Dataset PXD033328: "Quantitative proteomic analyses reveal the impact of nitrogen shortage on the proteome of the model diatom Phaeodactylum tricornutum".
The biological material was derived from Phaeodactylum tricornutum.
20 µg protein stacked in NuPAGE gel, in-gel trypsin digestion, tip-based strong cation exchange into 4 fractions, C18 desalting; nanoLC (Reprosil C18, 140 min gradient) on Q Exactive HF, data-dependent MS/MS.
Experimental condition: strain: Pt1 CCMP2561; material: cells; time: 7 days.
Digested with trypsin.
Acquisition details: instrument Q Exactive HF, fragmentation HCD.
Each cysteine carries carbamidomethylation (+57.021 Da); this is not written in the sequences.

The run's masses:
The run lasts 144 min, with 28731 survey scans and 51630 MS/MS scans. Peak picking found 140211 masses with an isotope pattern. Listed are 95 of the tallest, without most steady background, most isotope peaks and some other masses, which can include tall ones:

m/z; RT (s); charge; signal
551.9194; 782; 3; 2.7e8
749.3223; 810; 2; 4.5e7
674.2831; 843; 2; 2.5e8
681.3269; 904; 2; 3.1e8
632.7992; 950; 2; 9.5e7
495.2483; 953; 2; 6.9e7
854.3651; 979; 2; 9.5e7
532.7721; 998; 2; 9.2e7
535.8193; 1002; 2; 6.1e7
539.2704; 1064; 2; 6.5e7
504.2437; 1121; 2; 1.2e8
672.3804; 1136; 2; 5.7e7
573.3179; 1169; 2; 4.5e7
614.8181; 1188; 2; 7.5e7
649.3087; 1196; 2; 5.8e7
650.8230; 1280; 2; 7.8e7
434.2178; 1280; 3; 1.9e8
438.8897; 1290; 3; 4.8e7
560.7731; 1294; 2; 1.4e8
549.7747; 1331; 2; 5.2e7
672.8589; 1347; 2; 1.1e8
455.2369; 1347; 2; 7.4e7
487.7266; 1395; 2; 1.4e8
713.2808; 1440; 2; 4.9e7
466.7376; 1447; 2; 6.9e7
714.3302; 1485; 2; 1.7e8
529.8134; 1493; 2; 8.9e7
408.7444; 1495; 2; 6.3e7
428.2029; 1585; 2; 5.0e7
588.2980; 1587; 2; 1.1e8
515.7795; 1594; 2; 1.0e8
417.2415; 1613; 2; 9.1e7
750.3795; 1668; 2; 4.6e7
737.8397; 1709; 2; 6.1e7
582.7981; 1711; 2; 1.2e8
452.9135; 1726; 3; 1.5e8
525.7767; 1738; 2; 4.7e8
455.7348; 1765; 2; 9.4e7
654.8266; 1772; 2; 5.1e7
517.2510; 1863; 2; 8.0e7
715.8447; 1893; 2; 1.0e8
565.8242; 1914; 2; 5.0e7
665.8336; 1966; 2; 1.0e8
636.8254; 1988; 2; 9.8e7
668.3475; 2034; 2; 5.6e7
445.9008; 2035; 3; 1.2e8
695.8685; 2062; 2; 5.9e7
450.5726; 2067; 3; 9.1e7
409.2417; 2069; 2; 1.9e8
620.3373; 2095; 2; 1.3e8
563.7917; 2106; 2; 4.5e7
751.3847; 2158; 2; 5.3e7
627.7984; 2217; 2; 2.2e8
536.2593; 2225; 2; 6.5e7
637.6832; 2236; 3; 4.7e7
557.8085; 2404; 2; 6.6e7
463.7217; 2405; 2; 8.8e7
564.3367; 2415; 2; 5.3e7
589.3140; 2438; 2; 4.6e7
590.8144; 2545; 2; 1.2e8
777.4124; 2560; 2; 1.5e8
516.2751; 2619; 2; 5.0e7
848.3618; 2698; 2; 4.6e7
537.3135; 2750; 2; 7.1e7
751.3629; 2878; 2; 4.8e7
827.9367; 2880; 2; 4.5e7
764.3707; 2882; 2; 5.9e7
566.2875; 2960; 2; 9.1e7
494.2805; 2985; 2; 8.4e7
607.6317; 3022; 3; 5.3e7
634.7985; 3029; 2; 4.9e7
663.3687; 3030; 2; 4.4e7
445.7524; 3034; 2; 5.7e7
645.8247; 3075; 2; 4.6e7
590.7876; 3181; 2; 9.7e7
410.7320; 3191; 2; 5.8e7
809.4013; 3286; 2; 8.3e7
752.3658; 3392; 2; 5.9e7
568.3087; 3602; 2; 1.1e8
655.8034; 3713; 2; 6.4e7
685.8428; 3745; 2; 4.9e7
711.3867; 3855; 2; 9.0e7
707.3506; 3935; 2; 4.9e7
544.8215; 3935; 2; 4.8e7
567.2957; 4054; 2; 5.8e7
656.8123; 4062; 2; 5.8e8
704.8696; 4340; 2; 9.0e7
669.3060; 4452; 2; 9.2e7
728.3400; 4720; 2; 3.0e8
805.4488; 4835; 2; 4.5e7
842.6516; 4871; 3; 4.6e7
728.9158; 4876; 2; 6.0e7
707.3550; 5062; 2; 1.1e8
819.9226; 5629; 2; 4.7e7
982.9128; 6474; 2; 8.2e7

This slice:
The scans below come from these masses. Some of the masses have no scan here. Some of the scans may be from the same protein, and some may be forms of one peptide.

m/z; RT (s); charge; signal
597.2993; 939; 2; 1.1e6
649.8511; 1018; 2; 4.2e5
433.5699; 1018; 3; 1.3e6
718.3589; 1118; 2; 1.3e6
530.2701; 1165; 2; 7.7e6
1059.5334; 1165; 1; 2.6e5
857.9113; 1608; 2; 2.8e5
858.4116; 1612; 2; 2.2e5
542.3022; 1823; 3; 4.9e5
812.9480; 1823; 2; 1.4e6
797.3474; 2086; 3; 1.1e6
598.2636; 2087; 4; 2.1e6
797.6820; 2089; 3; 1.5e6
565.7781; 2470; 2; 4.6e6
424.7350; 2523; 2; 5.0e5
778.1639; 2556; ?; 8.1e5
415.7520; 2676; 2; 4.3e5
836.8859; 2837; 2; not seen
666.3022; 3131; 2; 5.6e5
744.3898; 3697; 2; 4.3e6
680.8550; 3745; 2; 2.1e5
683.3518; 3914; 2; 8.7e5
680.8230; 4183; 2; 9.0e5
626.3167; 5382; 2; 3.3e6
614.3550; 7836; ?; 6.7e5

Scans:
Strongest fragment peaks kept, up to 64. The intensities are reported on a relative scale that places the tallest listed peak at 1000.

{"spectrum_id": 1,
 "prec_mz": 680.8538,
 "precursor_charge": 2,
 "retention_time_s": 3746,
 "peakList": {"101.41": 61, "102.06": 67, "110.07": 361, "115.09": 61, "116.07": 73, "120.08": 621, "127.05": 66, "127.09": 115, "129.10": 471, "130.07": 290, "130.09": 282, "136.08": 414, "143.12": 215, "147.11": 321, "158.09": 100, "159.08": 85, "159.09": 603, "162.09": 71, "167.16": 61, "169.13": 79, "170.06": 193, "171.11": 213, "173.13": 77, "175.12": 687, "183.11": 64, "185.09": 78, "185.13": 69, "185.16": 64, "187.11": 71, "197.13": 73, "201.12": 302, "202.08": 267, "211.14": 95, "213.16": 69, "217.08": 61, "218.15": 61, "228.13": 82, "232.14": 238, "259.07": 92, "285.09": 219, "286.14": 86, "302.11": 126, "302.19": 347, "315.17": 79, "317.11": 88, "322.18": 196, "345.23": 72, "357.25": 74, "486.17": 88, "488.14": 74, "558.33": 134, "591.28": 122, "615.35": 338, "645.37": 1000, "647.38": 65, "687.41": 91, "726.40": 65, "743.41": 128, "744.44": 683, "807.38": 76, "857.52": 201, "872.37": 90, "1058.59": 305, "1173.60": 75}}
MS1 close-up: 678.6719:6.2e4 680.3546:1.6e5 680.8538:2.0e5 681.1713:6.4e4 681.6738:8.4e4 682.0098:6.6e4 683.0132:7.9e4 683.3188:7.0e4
Peaks accounted for: 175.12 -> y1, 558.33 -> y6, 645.37 -> y7, 744.44 -> y8, 857.52 -> y9, 1058.59 -> y11, 302.11 -> b2, 158.09 -> y1-NH3, 486.17 -> b4-NH3, 202.08 -> internal SGG, 228.13 -> internal GGL, 315.17 -> internal SNL, 317.11 -> internal DSN, 159.09 -> immonium W
Peptide call: WDSNLVSGGGLVR selected as M+1, almost certain, 99%
Source protein: Uncharacterized protein (PHATRDRAFT_49838, B7GC08)

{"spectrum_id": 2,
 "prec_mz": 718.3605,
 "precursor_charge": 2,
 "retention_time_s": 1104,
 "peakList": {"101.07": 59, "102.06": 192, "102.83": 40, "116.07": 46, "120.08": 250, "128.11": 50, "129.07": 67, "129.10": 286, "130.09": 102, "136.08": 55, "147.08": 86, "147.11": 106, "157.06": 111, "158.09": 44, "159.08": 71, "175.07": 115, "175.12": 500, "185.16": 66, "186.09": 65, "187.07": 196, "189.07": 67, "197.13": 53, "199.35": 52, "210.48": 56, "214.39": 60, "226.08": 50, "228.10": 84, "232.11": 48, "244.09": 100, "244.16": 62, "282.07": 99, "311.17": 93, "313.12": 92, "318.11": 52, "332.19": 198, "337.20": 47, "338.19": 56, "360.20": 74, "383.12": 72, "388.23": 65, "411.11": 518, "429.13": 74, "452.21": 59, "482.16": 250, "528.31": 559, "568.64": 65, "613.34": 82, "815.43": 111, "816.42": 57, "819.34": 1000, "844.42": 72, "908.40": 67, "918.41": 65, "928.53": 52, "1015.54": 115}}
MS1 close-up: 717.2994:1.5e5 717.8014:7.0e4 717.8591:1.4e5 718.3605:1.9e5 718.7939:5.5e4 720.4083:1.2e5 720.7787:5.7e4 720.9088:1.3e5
Peaks accounted for: 147.11 -> y1, 332.19 -> y3, 528.31 -> y5, 815.43 -> y8, 1015.54 -> y10, 175.07 -> b2, 129.10 -> y1-H2O, 130.09 -> y1-NH3, 157.06 -> b2-H2O, 244.09 -> b3-H2O, 147.08 -> a2, 311.17 -> internal PVN
Peptide call: SSSSASLDTAPVNAK selected as M+1, almost certain, 99%
Source protein: Uncharacterized protein (PHATRDRAFT_49838, B7GC08)

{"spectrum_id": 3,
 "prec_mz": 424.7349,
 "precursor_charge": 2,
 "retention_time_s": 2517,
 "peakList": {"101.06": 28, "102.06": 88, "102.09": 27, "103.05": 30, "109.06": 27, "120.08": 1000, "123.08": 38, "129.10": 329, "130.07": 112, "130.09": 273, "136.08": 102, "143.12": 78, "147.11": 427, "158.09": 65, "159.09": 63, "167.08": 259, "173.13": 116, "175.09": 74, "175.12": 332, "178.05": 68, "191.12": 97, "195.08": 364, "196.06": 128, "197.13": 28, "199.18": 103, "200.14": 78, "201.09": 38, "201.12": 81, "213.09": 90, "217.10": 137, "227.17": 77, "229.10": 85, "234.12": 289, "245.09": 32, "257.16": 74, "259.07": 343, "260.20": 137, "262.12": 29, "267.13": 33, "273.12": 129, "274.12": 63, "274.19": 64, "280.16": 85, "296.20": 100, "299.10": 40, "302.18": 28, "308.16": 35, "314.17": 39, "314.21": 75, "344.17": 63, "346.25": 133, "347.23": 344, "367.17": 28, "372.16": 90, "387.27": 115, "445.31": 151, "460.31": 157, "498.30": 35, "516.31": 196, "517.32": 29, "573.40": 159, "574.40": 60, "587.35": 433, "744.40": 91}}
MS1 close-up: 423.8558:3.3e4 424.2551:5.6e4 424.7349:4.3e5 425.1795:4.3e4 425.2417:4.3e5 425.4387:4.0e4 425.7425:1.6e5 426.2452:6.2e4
Peaks accounted for: 175.12 -> y1, 274.19 -> y2, 387.27 -> y3, 516.31 -> y4, 587.35 -> y5, 262.12 -> b2, 158.09 -> y1-NH3, 257.16 -> y2-NH3, 498.30 -> y4-H2O, 245.09 -> b2-NH3, 234.12 -> a2, 314.17 -> internal AEL, 102.06 -> immonium E, 120.08 -> immonium F
Peptide call: NFAELVR, almost certain, 99%
Source protein: Uncharacterized protein (PTTT1_LOCUS40719, A0A8J9SDX5)

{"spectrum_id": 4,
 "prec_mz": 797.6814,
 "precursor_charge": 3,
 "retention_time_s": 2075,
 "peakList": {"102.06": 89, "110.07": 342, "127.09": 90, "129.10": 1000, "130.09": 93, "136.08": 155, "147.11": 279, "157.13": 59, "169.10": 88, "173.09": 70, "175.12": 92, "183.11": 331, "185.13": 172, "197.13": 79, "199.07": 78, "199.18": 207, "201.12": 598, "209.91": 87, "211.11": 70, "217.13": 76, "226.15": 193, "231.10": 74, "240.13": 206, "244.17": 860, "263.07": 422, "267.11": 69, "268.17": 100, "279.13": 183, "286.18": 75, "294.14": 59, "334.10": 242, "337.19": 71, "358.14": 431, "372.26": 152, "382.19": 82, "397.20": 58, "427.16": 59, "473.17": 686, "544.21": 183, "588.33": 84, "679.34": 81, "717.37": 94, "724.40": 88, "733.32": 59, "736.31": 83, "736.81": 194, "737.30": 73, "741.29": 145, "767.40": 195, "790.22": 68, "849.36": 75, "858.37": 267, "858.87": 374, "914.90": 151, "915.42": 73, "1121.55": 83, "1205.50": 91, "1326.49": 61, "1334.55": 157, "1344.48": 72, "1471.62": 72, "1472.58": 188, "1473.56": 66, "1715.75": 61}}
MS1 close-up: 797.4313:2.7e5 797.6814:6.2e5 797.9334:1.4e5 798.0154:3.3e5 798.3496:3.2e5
Peaks accounted for: 147.11 -> y1, 244.17 -> y2, 372.26 -> y3, 588.33 -> y5, 717.37 -> y6, 1205.50 -> y10, 1334.55 -> y11, 1471.62 -> y12, 736.31 -> y12(2+), 1715.75 -> y14, 858.37 -> y14(2+), 914.90 -> y15(2+), 129.10 -> y1-H2O, 130.09 -> y1-NH3, 226.15 -> y2-H2O, 849.36 -> y14-H2O(2+), 211.11 -> b2-H2O, 358.14 -> b3-H2O, 473.17 -> b4-H2O, 544.21 -> b5-H2O, 102.06 -> a1, 201.12 -> a2, 157.13 -> internal AL-CO, 185.13 -> internal AL, 263.07 -> internal M[+15.9949]D, 267.11 -> internal HE, 334.10 -> internal M[+15.9949]DA, 382.19 -> internal PFH, 397.20 -> internal DALP, 110.07 -> immonium H, 736.81 -> y12(2+)+i, 858.87 -> y14(2+)+i
Peptide call: EVM[+15.9949]DALPFHEDDEEESEKPK selected as M+1, almost certain, 99%
Source protein: Uncharacterized protein (PTTT1_LOCUS40719, A0A8J9SDX5)

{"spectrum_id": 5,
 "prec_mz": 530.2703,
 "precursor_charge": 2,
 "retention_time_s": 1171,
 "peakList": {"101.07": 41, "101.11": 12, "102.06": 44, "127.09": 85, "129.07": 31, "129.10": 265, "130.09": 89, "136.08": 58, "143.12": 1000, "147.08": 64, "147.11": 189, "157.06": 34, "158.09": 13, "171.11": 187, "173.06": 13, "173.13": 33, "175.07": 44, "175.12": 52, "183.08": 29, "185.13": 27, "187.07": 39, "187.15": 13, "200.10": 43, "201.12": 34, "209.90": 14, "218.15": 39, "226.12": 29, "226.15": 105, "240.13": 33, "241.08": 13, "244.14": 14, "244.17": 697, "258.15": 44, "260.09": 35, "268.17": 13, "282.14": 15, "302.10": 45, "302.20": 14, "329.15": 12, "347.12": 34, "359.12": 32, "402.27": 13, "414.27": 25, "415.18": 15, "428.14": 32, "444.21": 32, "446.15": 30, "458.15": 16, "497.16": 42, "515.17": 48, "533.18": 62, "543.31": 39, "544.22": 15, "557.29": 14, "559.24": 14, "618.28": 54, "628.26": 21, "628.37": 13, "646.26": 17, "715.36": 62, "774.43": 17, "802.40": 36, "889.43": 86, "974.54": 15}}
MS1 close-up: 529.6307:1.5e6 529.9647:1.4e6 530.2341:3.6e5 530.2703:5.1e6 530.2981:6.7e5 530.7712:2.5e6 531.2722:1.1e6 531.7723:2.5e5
Peaks accounted for: 147.11 -> y1, 244.17 -> y2, 414.27 -> y4, 543.31 -> y5, 715.36 -> y7, 802.40 -> y8, 889.43 -> y9, 171.11 -> b2, 258.15 -> b3, 129.10 -> y1-H2O, 130.09 -> y1-NH3, 226.15 -> y2-H2O, 240.13 -> b3-H2O, 628.26 -> b7-H2O, 143.12 -> a2, 147.08 -> internal SS-CO, 157.06 -> internal SS-H2O, 173.06 -> internal GD, 173.13 -> internal IS-CO, 175.07 -> internal SS, 187.07 -> internal EG, 201.12 -> internal IS, 260.09 -> internal SGD, 268.17 -> internal GIP, 302.10 -> internal GDE, 347.12 -> internal SSGD, 359.12 -> internal GDEG, 415.18 -> internal DEGI, 101.11 -> immonium K, 102.06 -> immonium E
Peptide call: GISSGDEGIPK, almost certain, 99%
Source protein: Uncharacterized protein (PTTT1_LOCUS40719, A0A8J9SDX5)

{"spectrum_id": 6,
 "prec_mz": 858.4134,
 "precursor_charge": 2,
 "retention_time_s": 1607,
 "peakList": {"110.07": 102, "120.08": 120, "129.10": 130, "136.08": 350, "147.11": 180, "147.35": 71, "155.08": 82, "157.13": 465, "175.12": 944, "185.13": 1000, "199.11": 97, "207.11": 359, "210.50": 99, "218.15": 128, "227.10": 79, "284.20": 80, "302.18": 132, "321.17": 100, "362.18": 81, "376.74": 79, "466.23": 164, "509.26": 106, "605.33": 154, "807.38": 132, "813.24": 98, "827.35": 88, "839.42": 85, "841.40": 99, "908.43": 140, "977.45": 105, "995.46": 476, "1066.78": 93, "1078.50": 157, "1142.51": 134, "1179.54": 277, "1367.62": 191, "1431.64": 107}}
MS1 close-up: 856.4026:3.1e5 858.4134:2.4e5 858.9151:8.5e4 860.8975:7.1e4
Peaks accounted for: 175.12 -> y1, 605.33 -> y5, 1142.51 -> y10, 1431.64 -> y13, 185.13 -> b2, 284.20 -> b3, 807.38 -> b8, 908.43 -> b9, 995.46 -> b10, 1078.50 -> y10-CH4SO, 1179.54 -> y11-CH4SO, 977.45 -> b10-H2O, 157.13 -> a2
Peptide call: ALVSTTM[+15.9949]STSDESTLR selected as M+1, almost certain, 99%
Source protein: Uncharacterized protein (PTTT1_LOCUS22611, A0A8J9X3F7)

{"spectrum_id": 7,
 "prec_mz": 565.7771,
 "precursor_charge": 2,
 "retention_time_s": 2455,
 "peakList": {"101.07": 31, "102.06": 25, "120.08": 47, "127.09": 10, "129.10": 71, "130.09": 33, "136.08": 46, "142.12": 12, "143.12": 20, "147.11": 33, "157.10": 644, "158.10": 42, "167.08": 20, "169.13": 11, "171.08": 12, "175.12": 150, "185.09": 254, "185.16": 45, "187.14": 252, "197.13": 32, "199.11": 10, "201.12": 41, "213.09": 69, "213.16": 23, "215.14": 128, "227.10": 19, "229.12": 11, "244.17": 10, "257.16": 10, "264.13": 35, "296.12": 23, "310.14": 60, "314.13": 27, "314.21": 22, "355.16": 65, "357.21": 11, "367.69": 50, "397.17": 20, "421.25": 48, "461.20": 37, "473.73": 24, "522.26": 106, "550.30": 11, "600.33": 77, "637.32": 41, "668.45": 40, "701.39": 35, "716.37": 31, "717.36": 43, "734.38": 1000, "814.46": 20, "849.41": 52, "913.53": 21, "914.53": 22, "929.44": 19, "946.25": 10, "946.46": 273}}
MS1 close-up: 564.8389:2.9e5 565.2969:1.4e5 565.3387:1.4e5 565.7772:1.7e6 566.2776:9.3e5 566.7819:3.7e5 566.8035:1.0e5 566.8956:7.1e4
Peaks accounted for: 175.12 -> y1, 421.25 -> y3, 550.30 -> y4, 637.32 -> y5, 734.38 -> y6, 367.69 -> y6(2+), 849.41 -> y7, 946.46 -> y8, 473.73 -> y8(2+), 522.26 -> y9(2+), 185.09 -> b2, 397.17 -> b4, 257.16 -> y2-NH3, 716.37 -> y6-H2O, 717.36 -> y6-NH3, 929.44 -> y8-NH3, 167.08 -> b2-H2O, 264.13 -> b3-H2O, 157.10 -> a2, 213.09 -> internal PD, 296.12 -> internal PSE-H2O, 310.14 -> internal PPD, 314.13 -> internal PSE, 461.20 -> internal PSEF, 102.06 -> immonium E, 120.08 -> immonium F, 158.10 -> a2+i
Peptide call: SPPDPSEFVR, almost certain, 99%
Source protein: Uncharacterized protein (PTTT1_LOCUS40719, A0A8J9SDX5)

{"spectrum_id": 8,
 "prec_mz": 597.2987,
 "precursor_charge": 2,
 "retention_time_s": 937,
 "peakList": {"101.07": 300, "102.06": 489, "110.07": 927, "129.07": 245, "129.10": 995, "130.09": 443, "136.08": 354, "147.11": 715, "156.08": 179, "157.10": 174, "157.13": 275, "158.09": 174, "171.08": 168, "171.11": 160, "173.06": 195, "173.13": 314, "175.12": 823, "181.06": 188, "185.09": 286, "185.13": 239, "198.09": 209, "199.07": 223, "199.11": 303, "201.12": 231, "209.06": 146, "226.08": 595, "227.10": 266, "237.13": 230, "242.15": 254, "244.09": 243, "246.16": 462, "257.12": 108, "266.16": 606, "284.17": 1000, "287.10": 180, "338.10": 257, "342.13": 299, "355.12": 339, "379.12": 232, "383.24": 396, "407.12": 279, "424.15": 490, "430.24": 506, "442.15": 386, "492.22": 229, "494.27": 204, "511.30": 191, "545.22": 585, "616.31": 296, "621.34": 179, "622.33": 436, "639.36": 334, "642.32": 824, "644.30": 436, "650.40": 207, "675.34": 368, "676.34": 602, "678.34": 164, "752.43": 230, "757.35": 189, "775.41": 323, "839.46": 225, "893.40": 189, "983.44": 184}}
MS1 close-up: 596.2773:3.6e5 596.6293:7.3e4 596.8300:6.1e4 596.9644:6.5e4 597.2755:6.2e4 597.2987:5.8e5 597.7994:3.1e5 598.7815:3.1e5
Peaks accounted for: 147.11 -> y1, 284.17 -> y2, 383.24 -> y3, 511.30 -> y4, 639.36 -> y5, 752.43 -> y6, 226.08 -> b2, 355.12 -> b3, 442.15 -> b4, 129.10 -> y1-H2O, 130.09 -> y1-NH3, 266.16 -> y2-H2O, 494.27 -> y4-NH3, 622.33 -> y5-NH3, 209.06 -> b2-NH3, 338.10 -> b3-NH3, 424.15 -> b4-H2O, 893.40 -> b8-NH3, 198.09 -> a2, 101.07 -> immonium Q, 102.06 -> immonium E, 110.07 -> immonium H
Peptide call: [-17.0265]-QNESLQQVHK, almost certain, 99%
Source protein: Uncharacterized protein (PHATRDRAFT_49838, B7GC08)

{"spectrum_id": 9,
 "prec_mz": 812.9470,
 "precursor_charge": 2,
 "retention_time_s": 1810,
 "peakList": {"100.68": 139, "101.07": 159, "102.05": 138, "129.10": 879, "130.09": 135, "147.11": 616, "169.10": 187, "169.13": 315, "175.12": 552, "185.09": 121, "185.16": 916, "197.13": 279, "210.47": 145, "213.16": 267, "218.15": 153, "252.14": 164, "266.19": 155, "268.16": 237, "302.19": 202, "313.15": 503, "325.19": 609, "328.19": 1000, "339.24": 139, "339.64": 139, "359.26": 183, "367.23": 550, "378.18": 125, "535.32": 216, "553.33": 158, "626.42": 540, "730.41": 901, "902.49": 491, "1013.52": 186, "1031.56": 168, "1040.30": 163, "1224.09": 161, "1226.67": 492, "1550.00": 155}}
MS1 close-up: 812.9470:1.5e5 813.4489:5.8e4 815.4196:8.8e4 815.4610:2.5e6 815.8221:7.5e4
Peaks accounted for: 147.11 -> y1, 218.15 -> y2, 730.41 -> y7, 902.49 -> y9, 1226.67 -> y12, 213.16 -> b2, 328.19 -> b3, 129.10 -> y1-H2O, 130.09 -> y1-NH3, 1013.52 -> y10-NH3, 185.16 -> a2, 169.10 -> internal AP, 169.13 -> internal PV-CO, 197.13 -> internal PV, 268.16 -> internal APV, 313.15 -> internal PNT, 325.19 -> internal PVQ, 101.07 -> immonium Q
Peptide call: VIDAPVQTAPNTTVAK, highly likely, 90%
Source protein: Uncharacterized protein (PHATRDRAFT_49838, B7GC08)

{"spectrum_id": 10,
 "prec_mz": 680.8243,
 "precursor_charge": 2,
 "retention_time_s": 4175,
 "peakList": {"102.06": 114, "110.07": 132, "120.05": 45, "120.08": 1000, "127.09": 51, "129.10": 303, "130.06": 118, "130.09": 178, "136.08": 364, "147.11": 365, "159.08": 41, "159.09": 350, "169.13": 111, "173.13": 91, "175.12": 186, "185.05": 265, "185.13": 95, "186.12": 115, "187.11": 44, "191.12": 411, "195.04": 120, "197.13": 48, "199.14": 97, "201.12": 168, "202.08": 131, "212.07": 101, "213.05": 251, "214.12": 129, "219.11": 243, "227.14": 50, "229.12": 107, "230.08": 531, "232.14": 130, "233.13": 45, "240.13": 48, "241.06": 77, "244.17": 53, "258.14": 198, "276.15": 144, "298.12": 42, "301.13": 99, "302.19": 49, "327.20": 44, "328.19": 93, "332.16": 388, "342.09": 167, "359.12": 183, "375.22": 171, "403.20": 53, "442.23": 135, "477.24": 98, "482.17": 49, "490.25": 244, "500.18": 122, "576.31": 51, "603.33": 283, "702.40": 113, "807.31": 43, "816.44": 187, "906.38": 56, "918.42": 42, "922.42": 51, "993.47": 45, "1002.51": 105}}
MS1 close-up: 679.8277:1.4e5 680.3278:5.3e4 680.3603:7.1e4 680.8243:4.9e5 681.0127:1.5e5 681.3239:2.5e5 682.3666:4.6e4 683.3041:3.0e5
Peaks accounted for: 147.11 -> y1, 276.15 -> y2, 375.22 -> y3, 490.25 -> y4, 603.33 -> y5, 702.40 -> y6, 816.44 -> y7, 230.08 -> b2, 359.12 -> b3, 129.10 -> y1-H2O, 130.09 -> y1-NH3, 258.14 -> y2-H2O, 212.07 -> b2-H2O, 213.05 -> b2-NH3, 342.09 -> b3-NH3, 202.08 -> a2, 327.20 -> internal NVL, 328.19 -> internal VLD, 442.23 -> internal NVLD, 102.06 -> immonium E, 159.09 -> immonium W
Peptide call: DNEWNVLDVEK, almost certain, 99%
Source protein: Uncharacterized protein (PHATRDRAFT_49838, B7GC08)

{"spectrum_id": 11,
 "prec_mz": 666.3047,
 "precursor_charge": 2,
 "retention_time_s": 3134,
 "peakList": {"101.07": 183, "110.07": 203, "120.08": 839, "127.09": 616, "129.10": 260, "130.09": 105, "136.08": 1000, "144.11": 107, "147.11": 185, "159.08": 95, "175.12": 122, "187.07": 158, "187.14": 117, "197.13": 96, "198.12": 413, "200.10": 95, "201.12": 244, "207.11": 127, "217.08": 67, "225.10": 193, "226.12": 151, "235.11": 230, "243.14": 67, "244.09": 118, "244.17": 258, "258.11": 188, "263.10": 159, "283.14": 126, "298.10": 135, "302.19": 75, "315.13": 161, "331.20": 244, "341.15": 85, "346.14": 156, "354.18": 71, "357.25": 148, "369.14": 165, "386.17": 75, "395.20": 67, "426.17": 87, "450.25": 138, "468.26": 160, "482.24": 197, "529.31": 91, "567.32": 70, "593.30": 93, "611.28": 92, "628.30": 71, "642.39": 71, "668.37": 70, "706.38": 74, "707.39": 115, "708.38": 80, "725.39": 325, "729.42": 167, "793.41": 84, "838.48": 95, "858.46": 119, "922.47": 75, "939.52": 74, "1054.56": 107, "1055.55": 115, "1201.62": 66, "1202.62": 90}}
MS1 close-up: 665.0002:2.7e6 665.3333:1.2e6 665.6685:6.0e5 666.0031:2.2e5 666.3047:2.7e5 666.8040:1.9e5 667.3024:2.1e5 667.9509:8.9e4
Peaks accounted for: 175.12 -> y1, 593.30 -> y5, 706.38 -> y6, 793.41 -> y7, 922.47 -> y8, 263.10 -> b2, 529.31 -> y5-CH4SO, 642.39 -> y6-CH4SO, 729.42 -> y7-CH4SO, 858.46 -> y8-CH4SO, 346.14 -> b3-CH4SO, 235.11 -> a2, 120.08 -> immonium F
Peptide call: DFM[+15.9949]ESLTGM[+15.9949]IR, almost certain, 99%
Source protein: Uncharacterized protein (PTTT1_LOCUS40719, A0A8J9SDX5)

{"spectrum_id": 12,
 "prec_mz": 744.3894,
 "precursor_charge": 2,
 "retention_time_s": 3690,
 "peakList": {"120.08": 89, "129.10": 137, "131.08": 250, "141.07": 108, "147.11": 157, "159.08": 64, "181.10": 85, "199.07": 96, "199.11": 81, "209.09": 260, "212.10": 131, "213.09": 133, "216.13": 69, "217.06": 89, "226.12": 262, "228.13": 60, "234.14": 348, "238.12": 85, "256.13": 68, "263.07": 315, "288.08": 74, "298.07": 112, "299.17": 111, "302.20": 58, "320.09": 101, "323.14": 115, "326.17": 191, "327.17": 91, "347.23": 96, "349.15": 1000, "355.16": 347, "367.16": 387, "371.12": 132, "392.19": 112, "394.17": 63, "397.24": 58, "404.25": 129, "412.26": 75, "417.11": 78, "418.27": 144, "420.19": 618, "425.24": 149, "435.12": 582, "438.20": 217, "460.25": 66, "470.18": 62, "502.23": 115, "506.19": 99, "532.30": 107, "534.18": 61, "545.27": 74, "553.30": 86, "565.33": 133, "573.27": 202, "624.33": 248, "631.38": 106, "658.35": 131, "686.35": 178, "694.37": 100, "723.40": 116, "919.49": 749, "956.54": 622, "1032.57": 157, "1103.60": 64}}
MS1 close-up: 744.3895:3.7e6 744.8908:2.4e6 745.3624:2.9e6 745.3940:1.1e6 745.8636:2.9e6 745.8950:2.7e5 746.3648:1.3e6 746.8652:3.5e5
Peaks accounted for: 147.11 -> y1, 234.14 -> y2, 347.23 -> y3, 418.27 -> y4, 565.33 -> y5, 694.37 -> y6, 919.49 -> y8, 460.25 -> y8(2+), 1032.57 -> y9, 1103.60 -> y10, 129.10 -> y1-H2O, 216.13 -> y2-H2O, 209.09 -> b2-H2O, 367.16 -> b4-H2O, 438.20 -> b5-H2O, 199.11 -> a2, 256.13 -> a3, 327.17 -> internal PGTA, 355.16 -> internal PQE, 502.23 -> internal PQEF, 573.27 -> internal PQEFA, 686.35 -> internal PQEFAL, 120.08 -> immonium F
Peptide call: EPGTALPQEFALSK, almost certain, 99%
Source protein: Uncharacterized protein (PTTT1_LOCUS40719, A0A8J9SDX5)

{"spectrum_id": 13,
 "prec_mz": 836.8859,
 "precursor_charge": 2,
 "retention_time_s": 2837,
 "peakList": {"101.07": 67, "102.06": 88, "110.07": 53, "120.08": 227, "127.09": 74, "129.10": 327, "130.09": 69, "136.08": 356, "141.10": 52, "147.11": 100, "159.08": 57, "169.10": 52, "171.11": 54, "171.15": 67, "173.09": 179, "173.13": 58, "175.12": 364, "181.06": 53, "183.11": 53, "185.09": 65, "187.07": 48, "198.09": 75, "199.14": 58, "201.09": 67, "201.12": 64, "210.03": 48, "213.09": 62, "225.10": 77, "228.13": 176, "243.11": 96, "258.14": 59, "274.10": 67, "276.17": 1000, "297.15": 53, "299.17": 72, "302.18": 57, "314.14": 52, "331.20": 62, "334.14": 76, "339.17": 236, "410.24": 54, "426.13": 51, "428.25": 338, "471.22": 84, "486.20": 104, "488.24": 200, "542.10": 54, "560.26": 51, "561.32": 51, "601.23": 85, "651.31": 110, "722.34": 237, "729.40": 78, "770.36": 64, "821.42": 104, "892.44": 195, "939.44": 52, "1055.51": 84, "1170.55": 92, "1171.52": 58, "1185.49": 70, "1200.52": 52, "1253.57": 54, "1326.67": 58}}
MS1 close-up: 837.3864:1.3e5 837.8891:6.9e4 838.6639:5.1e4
Peaks accounted for: 175.12 -> y1, 276.17 -> y2, 488.24 -> y4, 651.31 -> y5, 722.34 -> y6, 821.42 -> y7, 892.44 -> y8, 1055.51 -> y9, 1170.55 -> y10, 243.11 -> b2, 471.22 -> y4-NH3, 1253.57 -> y11-CH4SO, 225.10 -> b2-H2O, 339.17 -> b3-NH3, 486.20 -> b4-NH3, 601.23 -> b5-NH3, 101.07 -> a1, 171.11 -> internal AV, 185.09 -> internal PD-CO, 213.09 -> internal PD, 228.13 -> internal NL, 136.08 -> immonium Y
Peptide call: QNLM[+15.9949]DYAVAYPDTR, almost certain, 99%
Source protein: Uncharacterized protein (PTTT1_LOCUS40719, A0A8J9SDX5)

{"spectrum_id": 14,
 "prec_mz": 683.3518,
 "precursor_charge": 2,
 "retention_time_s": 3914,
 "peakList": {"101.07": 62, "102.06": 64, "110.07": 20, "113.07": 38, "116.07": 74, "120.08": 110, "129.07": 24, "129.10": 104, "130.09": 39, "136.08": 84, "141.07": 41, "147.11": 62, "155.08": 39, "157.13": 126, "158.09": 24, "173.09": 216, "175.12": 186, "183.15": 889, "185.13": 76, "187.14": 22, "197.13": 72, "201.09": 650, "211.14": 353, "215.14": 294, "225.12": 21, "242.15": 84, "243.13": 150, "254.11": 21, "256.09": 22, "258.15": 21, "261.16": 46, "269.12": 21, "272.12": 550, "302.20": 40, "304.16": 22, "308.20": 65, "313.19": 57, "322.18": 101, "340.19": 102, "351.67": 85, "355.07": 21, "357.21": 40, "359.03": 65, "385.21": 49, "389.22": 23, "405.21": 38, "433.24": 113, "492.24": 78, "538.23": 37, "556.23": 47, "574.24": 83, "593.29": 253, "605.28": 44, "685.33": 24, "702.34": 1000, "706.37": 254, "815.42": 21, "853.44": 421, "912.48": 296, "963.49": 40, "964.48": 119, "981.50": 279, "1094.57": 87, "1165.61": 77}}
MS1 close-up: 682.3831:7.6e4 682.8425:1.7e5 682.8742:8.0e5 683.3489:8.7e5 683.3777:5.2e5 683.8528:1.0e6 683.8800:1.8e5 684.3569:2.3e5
Peaks accounted for: 175.12 -> y1, 304.16 -> y2, 405.21 -> y3, 492.24 -> y4, 593.29 -> y5, 706.37 -> y6, 853.44 -> y7, 981.50 -> y8, 1094.57 -> y9, 1165.61 -> y10, 201.09 -> b2, 272.12 -> b3, 385.21 -> b4, 158.09 -> y1-NH3, 963.49 -> y8-H2O, 964.48 -> y8-NH3, 254.11 -> b3-H2O, 173.09 -> a2, 357.21 -> a4, 157.13 -> internal AL-CO, 185.13 -> internal AL, 187.14 -> internal LT-CO, 197.13 -> internal LT-H2O, 215.14 -> internal LT, 242.15 -> internal LQ, 313.19 -> internal ALQ, 389.22 -> internal LQF, 101.07 -> immonium Q, 102.06 -> immonium E, 120.08 -> immonium F
Peptide call: AEALQFLTSTER, almost certain, 99%
Source protein: Uncharacterized protein (PTTT1_LOCUS40719, A0A8J9SDX5)

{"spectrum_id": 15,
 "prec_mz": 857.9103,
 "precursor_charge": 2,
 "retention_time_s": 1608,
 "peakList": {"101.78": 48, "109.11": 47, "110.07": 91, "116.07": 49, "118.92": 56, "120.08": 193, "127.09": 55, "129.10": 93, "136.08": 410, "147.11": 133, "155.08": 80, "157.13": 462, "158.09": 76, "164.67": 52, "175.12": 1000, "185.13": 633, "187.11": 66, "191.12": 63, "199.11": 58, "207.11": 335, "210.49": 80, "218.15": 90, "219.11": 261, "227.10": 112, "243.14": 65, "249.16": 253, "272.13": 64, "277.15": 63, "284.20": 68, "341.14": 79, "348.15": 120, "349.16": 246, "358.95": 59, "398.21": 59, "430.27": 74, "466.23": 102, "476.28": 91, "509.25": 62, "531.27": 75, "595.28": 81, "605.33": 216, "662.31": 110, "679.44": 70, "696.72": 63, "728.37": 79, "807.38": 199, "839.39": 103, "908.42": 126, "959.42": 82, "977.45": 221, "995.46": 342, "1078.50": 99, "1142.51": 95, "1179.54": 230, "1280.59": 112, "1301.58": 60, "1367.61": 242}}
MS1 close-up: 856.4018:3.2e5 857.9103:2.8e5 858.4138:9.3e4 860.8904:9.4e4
Peaks accounted for: 175.12 -> y1, 476.28 -> y4, 605.33 -> y5, 1142.51 -> y10, 185.13 -> b2, 284.20 -> b3, 807.38 -> b8, 908.42 -> b9, 995.46 -> b10, 158.09 -> y1-NH3, 1078.50 -> y10-CH4SO, 1280.59 -> y12-CH4SO, 977.45 -> b10-H2O, 157.13 -> a2, 187.11 -> internal VS
Peptide call: ALVSTTM[+15.9949]STSDESTLR, almost certain, 99%
Source protein: Uncharacterized protein (PTTT1_LOCUS22611, A0A8J9X3F7)

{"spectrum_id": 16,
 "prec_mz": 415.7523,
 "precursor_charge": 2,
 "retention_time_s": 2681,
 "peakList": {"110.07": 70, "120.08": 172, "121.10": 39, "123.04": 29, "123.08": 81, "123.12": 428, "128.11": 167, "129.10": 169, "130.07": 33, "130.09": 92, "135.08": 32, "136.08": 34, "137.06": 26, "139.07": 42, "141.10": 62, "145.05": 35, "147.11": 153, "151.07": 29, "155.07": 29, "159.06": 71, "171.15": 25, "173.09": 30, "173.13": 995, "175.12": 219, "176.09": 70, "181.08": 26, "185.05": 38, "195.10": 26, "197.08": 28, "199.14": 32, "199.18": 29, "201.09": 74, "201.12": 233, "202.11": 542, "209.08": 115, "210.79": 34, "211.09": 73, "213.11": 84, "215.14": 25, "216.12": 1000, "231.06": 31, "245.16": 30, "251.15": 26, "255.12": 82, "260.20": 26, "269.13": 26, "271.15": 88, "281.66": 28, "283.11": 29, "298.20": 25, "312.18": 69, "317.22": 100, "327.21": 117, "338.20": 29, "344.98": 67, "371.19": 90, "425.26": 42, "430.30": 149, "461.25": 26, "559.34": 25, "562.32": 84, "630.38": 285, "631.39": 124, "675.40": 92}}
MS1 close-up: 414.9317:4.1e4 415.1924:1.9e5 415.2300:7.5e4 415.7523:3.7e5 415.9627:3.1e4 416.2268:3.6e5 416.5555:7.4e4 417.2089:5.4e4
Peaks accounted for: 147.11 -> y1, 260.20 -> y2, 317.22 -> y3, 430.30 -> y4, 559.34 -> y5, 630.38 -> y6, 201.12 -> b2, 129.10 -> y1-H2O, 130.09 -> y1-NH3, 173.13 -> a2, 371.19 -> internal AELG
Peptide call: SLAELGLK, almost certain, 99%
Source protein: Large ribosomal subunit protein bL12 C-terminal domain-containing protein (PHATRDRAFT_35513, B7FZM3)

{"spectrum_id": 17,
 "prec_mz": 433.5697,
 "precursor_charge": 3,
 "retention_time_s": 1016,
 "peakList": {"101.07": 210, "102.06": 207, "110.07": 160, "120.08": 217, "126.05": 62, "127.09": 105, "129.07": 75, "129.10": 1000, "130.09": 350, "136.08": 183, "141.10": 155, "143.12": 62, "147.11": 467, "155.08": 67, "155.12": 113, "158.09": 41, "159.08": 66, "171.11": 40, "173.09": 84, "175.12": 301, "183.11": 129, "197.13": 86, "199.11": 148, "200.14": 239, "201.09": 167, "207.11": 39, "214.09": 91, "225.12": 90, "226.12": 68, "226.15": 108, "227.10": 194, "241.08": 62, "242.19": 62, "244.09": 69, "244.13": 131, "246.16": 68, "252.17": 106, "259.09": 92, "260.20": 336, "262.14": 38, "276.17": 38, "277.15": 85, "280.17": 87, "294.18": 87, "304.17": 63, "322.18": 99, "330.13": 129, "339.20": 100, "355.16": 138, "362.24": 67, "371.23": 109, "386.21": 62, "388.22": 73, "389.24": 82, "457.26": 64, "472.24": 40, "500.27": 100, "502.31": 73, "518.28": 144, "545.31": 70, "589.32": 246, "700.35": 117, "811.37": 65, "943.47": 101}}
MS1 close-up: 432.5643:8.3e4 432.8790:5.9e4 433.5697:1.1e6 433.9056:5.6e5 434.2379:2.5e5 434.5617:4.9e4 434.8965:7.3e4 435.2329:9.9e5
Peaks accounted for: 147.11 -> y1, 260.20 -> y2, 389.24 -> y3, 518.28 -> y4, 589.32 -> y5, 943.47 -> y8, 472.24 -> y8(2+), 129.10 -> y1-H2O, 130.09 -> y1-NH3, 242.19 -> y2-H2O, 371.23 -> y3-H2O, 500.27 -> y4-H2O, 700.35 -> y6-NH3, 339.20 -> b3-NH3, 200.14 -> a2, 330.13 -> internal AEE, 355.16 -> internal PEQ, 101.07 -> immonium Q, 102.06 -> immonium E
Peptide call: NLKPEQAEELK, almost certain, 99%
Source protein: Large ribosomal subunit protein bL12 C-terminal domain-containing protein (PHATRDRAFT_35513, B7FZM3)

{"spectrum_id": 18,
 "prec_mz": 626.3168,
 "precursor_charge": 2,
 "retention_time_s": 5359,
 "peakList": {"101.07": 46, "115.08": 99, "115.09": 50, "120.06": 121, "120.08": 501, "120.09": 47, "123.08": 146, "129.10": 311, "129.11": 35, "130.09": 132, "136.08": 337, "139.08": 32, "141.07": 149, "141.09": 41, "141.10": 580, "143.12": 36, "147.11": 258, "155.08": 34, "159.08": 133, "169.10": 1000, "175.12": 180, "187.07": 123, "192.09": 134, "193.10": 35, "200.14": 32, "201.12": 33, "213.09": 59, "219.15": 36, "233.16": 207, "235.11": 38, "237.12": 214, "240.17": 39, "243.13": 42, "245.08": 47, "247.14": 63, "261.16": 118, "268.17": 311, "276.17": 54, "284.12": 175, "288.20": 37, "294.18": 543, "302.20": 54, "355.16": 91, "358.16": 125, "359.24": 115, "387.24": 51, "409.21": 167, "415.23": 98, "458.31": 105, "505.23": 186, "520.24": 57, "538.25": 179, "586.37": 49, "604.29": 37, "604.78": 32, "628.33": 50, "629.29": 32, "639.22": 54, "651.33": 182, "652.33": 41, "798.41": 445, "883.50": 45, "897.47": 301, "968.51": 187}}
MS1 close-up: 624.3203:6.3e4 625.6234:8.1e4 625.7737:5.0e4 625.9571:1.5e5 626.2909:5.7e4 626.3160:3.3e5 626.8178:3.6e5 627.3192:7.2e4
Peaks accounted for: 147.11 -> y1, 294.18 -> y2, 409.21 -> y3, 538.25 -> y4, 651.33 -> y5, 798.41 -> y6, 897.47 -> y7, 968.51 -> y8, 187.07 -> b2, 284.12 -> b3, 355.16 -> b4, 129.10 -> y1-H2O, 130.09 -> y1-NH3, 276.17 -> y2-H2O, 520.24 -> y4-H2O, 159.08 -> a2, 268.17 -> internal PAV, 358.16 -> internal LED, 415.23 -> internal PAVF, 505.23 -> internal FLED, 120.08 -> immonium F
Peptide call: ADPAVFLEDFK, almost certain, 99%
Source protein: Uncharacterized protein (PTTT1_LOCUS40719, A0A8J9SDX5)

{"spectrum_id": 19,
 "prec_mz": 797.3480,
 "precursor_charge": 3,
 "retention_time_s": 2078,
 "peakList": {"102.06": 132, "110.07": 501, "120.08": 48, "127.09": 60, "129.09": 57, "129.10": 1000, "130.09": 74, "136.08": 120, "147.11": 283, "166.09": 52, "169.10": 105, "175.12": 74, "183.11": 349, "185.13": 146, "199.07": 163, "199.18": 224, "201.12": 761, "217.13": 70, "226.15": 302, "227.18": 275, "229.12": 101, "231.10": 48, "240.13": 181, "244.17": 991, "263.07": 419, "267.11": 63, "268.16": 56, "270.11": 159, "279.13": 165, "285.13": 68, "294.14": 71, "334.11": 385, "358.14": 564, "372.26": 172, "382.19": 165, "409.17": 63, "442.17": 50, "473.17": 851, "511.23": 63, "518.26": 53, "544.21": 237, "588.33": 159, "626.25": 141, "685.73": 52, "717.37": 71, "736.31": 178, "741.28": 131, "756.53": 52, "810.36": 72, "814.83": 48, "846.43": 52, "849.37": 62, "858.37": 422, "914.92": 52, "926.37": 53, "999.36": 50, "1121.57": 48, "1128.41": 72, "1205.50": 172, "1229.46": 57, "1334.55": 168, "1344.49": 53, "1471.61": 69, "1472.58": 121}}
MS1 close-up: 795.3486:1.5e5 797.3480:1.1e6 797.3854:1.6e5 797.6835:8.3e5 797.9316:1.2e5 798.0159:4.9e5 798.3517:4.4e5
Peaks accounted for: 147.11 -> y1, 244.17 -> y2, 372.26 -> y3, 588.33 -> y5, 717.37 -> y6, 846.43 -> y7, 1205.50 -> y10, 1334.55 -> y11, 1471.61 -> y12, 736.31 -> y12(2+), 858.37 -> y14(2+), 914.92 -> y15(2+), 229.12 -> b2, 129.10 -> y1-H2O, 130.09 -> y1-NH3, 226.15 -> y2-H2O, 849.37 -> y14-H2O(2+), 358.14 -> b3-H2O, 473.17 -> b4-H2O, 544.21 -> b5-H2O, 102.06 -> a1, 201.12 -> a2, 185.13 -> internal AL, 263.07 -> internal M[+15.9949]D, 267.11 -> internal HE, 285.13 -> internal FH, 334.11 -> internal M[+15.9949]DA, 382.19 -> internal PFH, 511.23 -> internal PFHE, 626.25 -> internal PFHED, 741.28 -> internal PFHEDD, 110.07 -> immonium H, 120.08 -> immonium F
Peptide call: EVM[+15.9949]DALPFHEDDEEESEKPK, almost certain, 99%
Source protein: Uncharacterized protein (PTTT1_LOCUS40719, A0A8J9SDX5)

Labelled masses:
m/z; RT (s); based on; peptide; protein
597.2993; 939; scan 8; [-17.0265]-QNESLQQVHK; Uncharacterized protein (B7GC08)
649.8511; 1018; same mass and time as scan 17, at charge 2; NLKPEQAEELK; Large ribosomal subunit protein bL12 C-terminal domain-containing protein (B7FZM3)
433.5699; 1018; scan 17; NLKPEQAEELK; Large ribosomal subunit protein bL12 C-terminal domain-containing protein (B7FZM3)
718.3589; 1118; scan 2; SSSSASLDTAPVNAK selected as M+1; Uncharacterized protein (B7GC08)
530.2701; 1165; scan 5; GISSGDEGIPK; Uncharacterized protein (A0A8J9SDX5)
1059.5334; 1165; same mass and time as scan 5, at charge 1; GISSGDEGIPK; Uncharacterized protein (A0A8J9SDX5)
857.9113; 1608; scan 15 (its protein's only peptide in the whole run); ALVSTTM[+15.9949]STSDESTLR; Uncharacterized protein (A0A8J9X3F7) (rests on one peptide)
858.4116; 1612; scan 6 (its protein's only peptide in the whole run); ALVSTTM[+15.9949]STSDESTLR selected as M+1; Uncharacterized protein (A0A8J9X3F7) (rests on one peptide)
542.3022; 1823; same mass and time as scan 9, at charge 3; VIDAPVQTAPNTTVAK; Uncharacterized protein (B7GC08)
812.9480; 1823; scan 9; VIDAPVQTAPNTTVAK; Uncharacterized protein (B7GC08)
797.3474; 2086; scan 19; EVM[+15.9949]DALPFHEDDEEESEKPK; Uncharacterized protein (A0A8J9SDX5)
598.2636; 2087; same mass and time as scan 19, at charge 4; EVM[+15.9949]DALPFHEDDEEESEKPK; Uncharacterized protein (A0A8J9SDX5)
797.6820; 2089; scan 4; EVM[+15.9949]DALPFHEDDEEESEKPK selected as M+1; Uncharacterized protein (A0A8J9SDX5)
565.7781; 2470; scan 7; SPPDPSEFVR; Uncharacterized protein (A0A8J9SDX5)
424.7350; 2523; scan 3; NFAELVR; Uncharacterized protein (A0A8J9SDX5)
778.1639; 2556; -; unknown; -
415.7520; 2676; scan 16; SLAELGLK; Large ribosomal subunit protein bL12 C-terminal domain-containing protein (B7FZM3)
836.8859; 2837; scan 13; QNLM[+15.9949]DYAVAYPDTR; Uncharacterized protein (A0A8J9SDX5)
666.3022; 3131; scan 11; DFM[+15.9949]ESLTGM[+15.9949]IR; Uncharacterized protein (A0A8J9SDX5)
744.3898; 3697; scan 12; EPGTALPQEFALSK; Uncharacterized protein (A0A8J9SDX5)
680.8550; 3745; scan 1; WDSNLVSGGGLVR selected as M+1; Uncharacterized protein (B7GC08)
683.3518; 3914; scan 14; AEALQFLTSTER; Uncharacterized protein (A0A8J9SDX5)
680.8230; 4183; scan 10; DNEWNVLDVEK; Uncharacterized protein (B7GC08)
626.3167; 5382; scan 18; ADPAVFLEDFK; Uncharacterized protein (A0A8J9SDX5)
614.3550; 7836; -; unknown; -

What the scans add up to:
- Scans 1, 2, 8, 9 and 10: 5 peptides of Uncharacterized protein (PHATRDRAFT_49838, B7GC08). These scans cover residues 238-253, 376-386, 390-402, 441-450 and 456-470 of its 557 residues.
- Scans 3, 4, 5, 7, 11, 12, 13, 14, 18 and 19: 9 peptides of Uncharacterized protein (PTTT1_LOCUS40719, A0A8J9SDX5). These scans cover residues 31-60, 173-197, 199-241 and 395-406 of its 500 residues.
- Scans 16 and 17: 2 peptides of Large ribosomal subunit protein bL12 C-terminal domain-containing protein (PHATRDRAFT_35513, B7FZM3). These scans cover residues 188-195 and 211-221 of its 234 residues.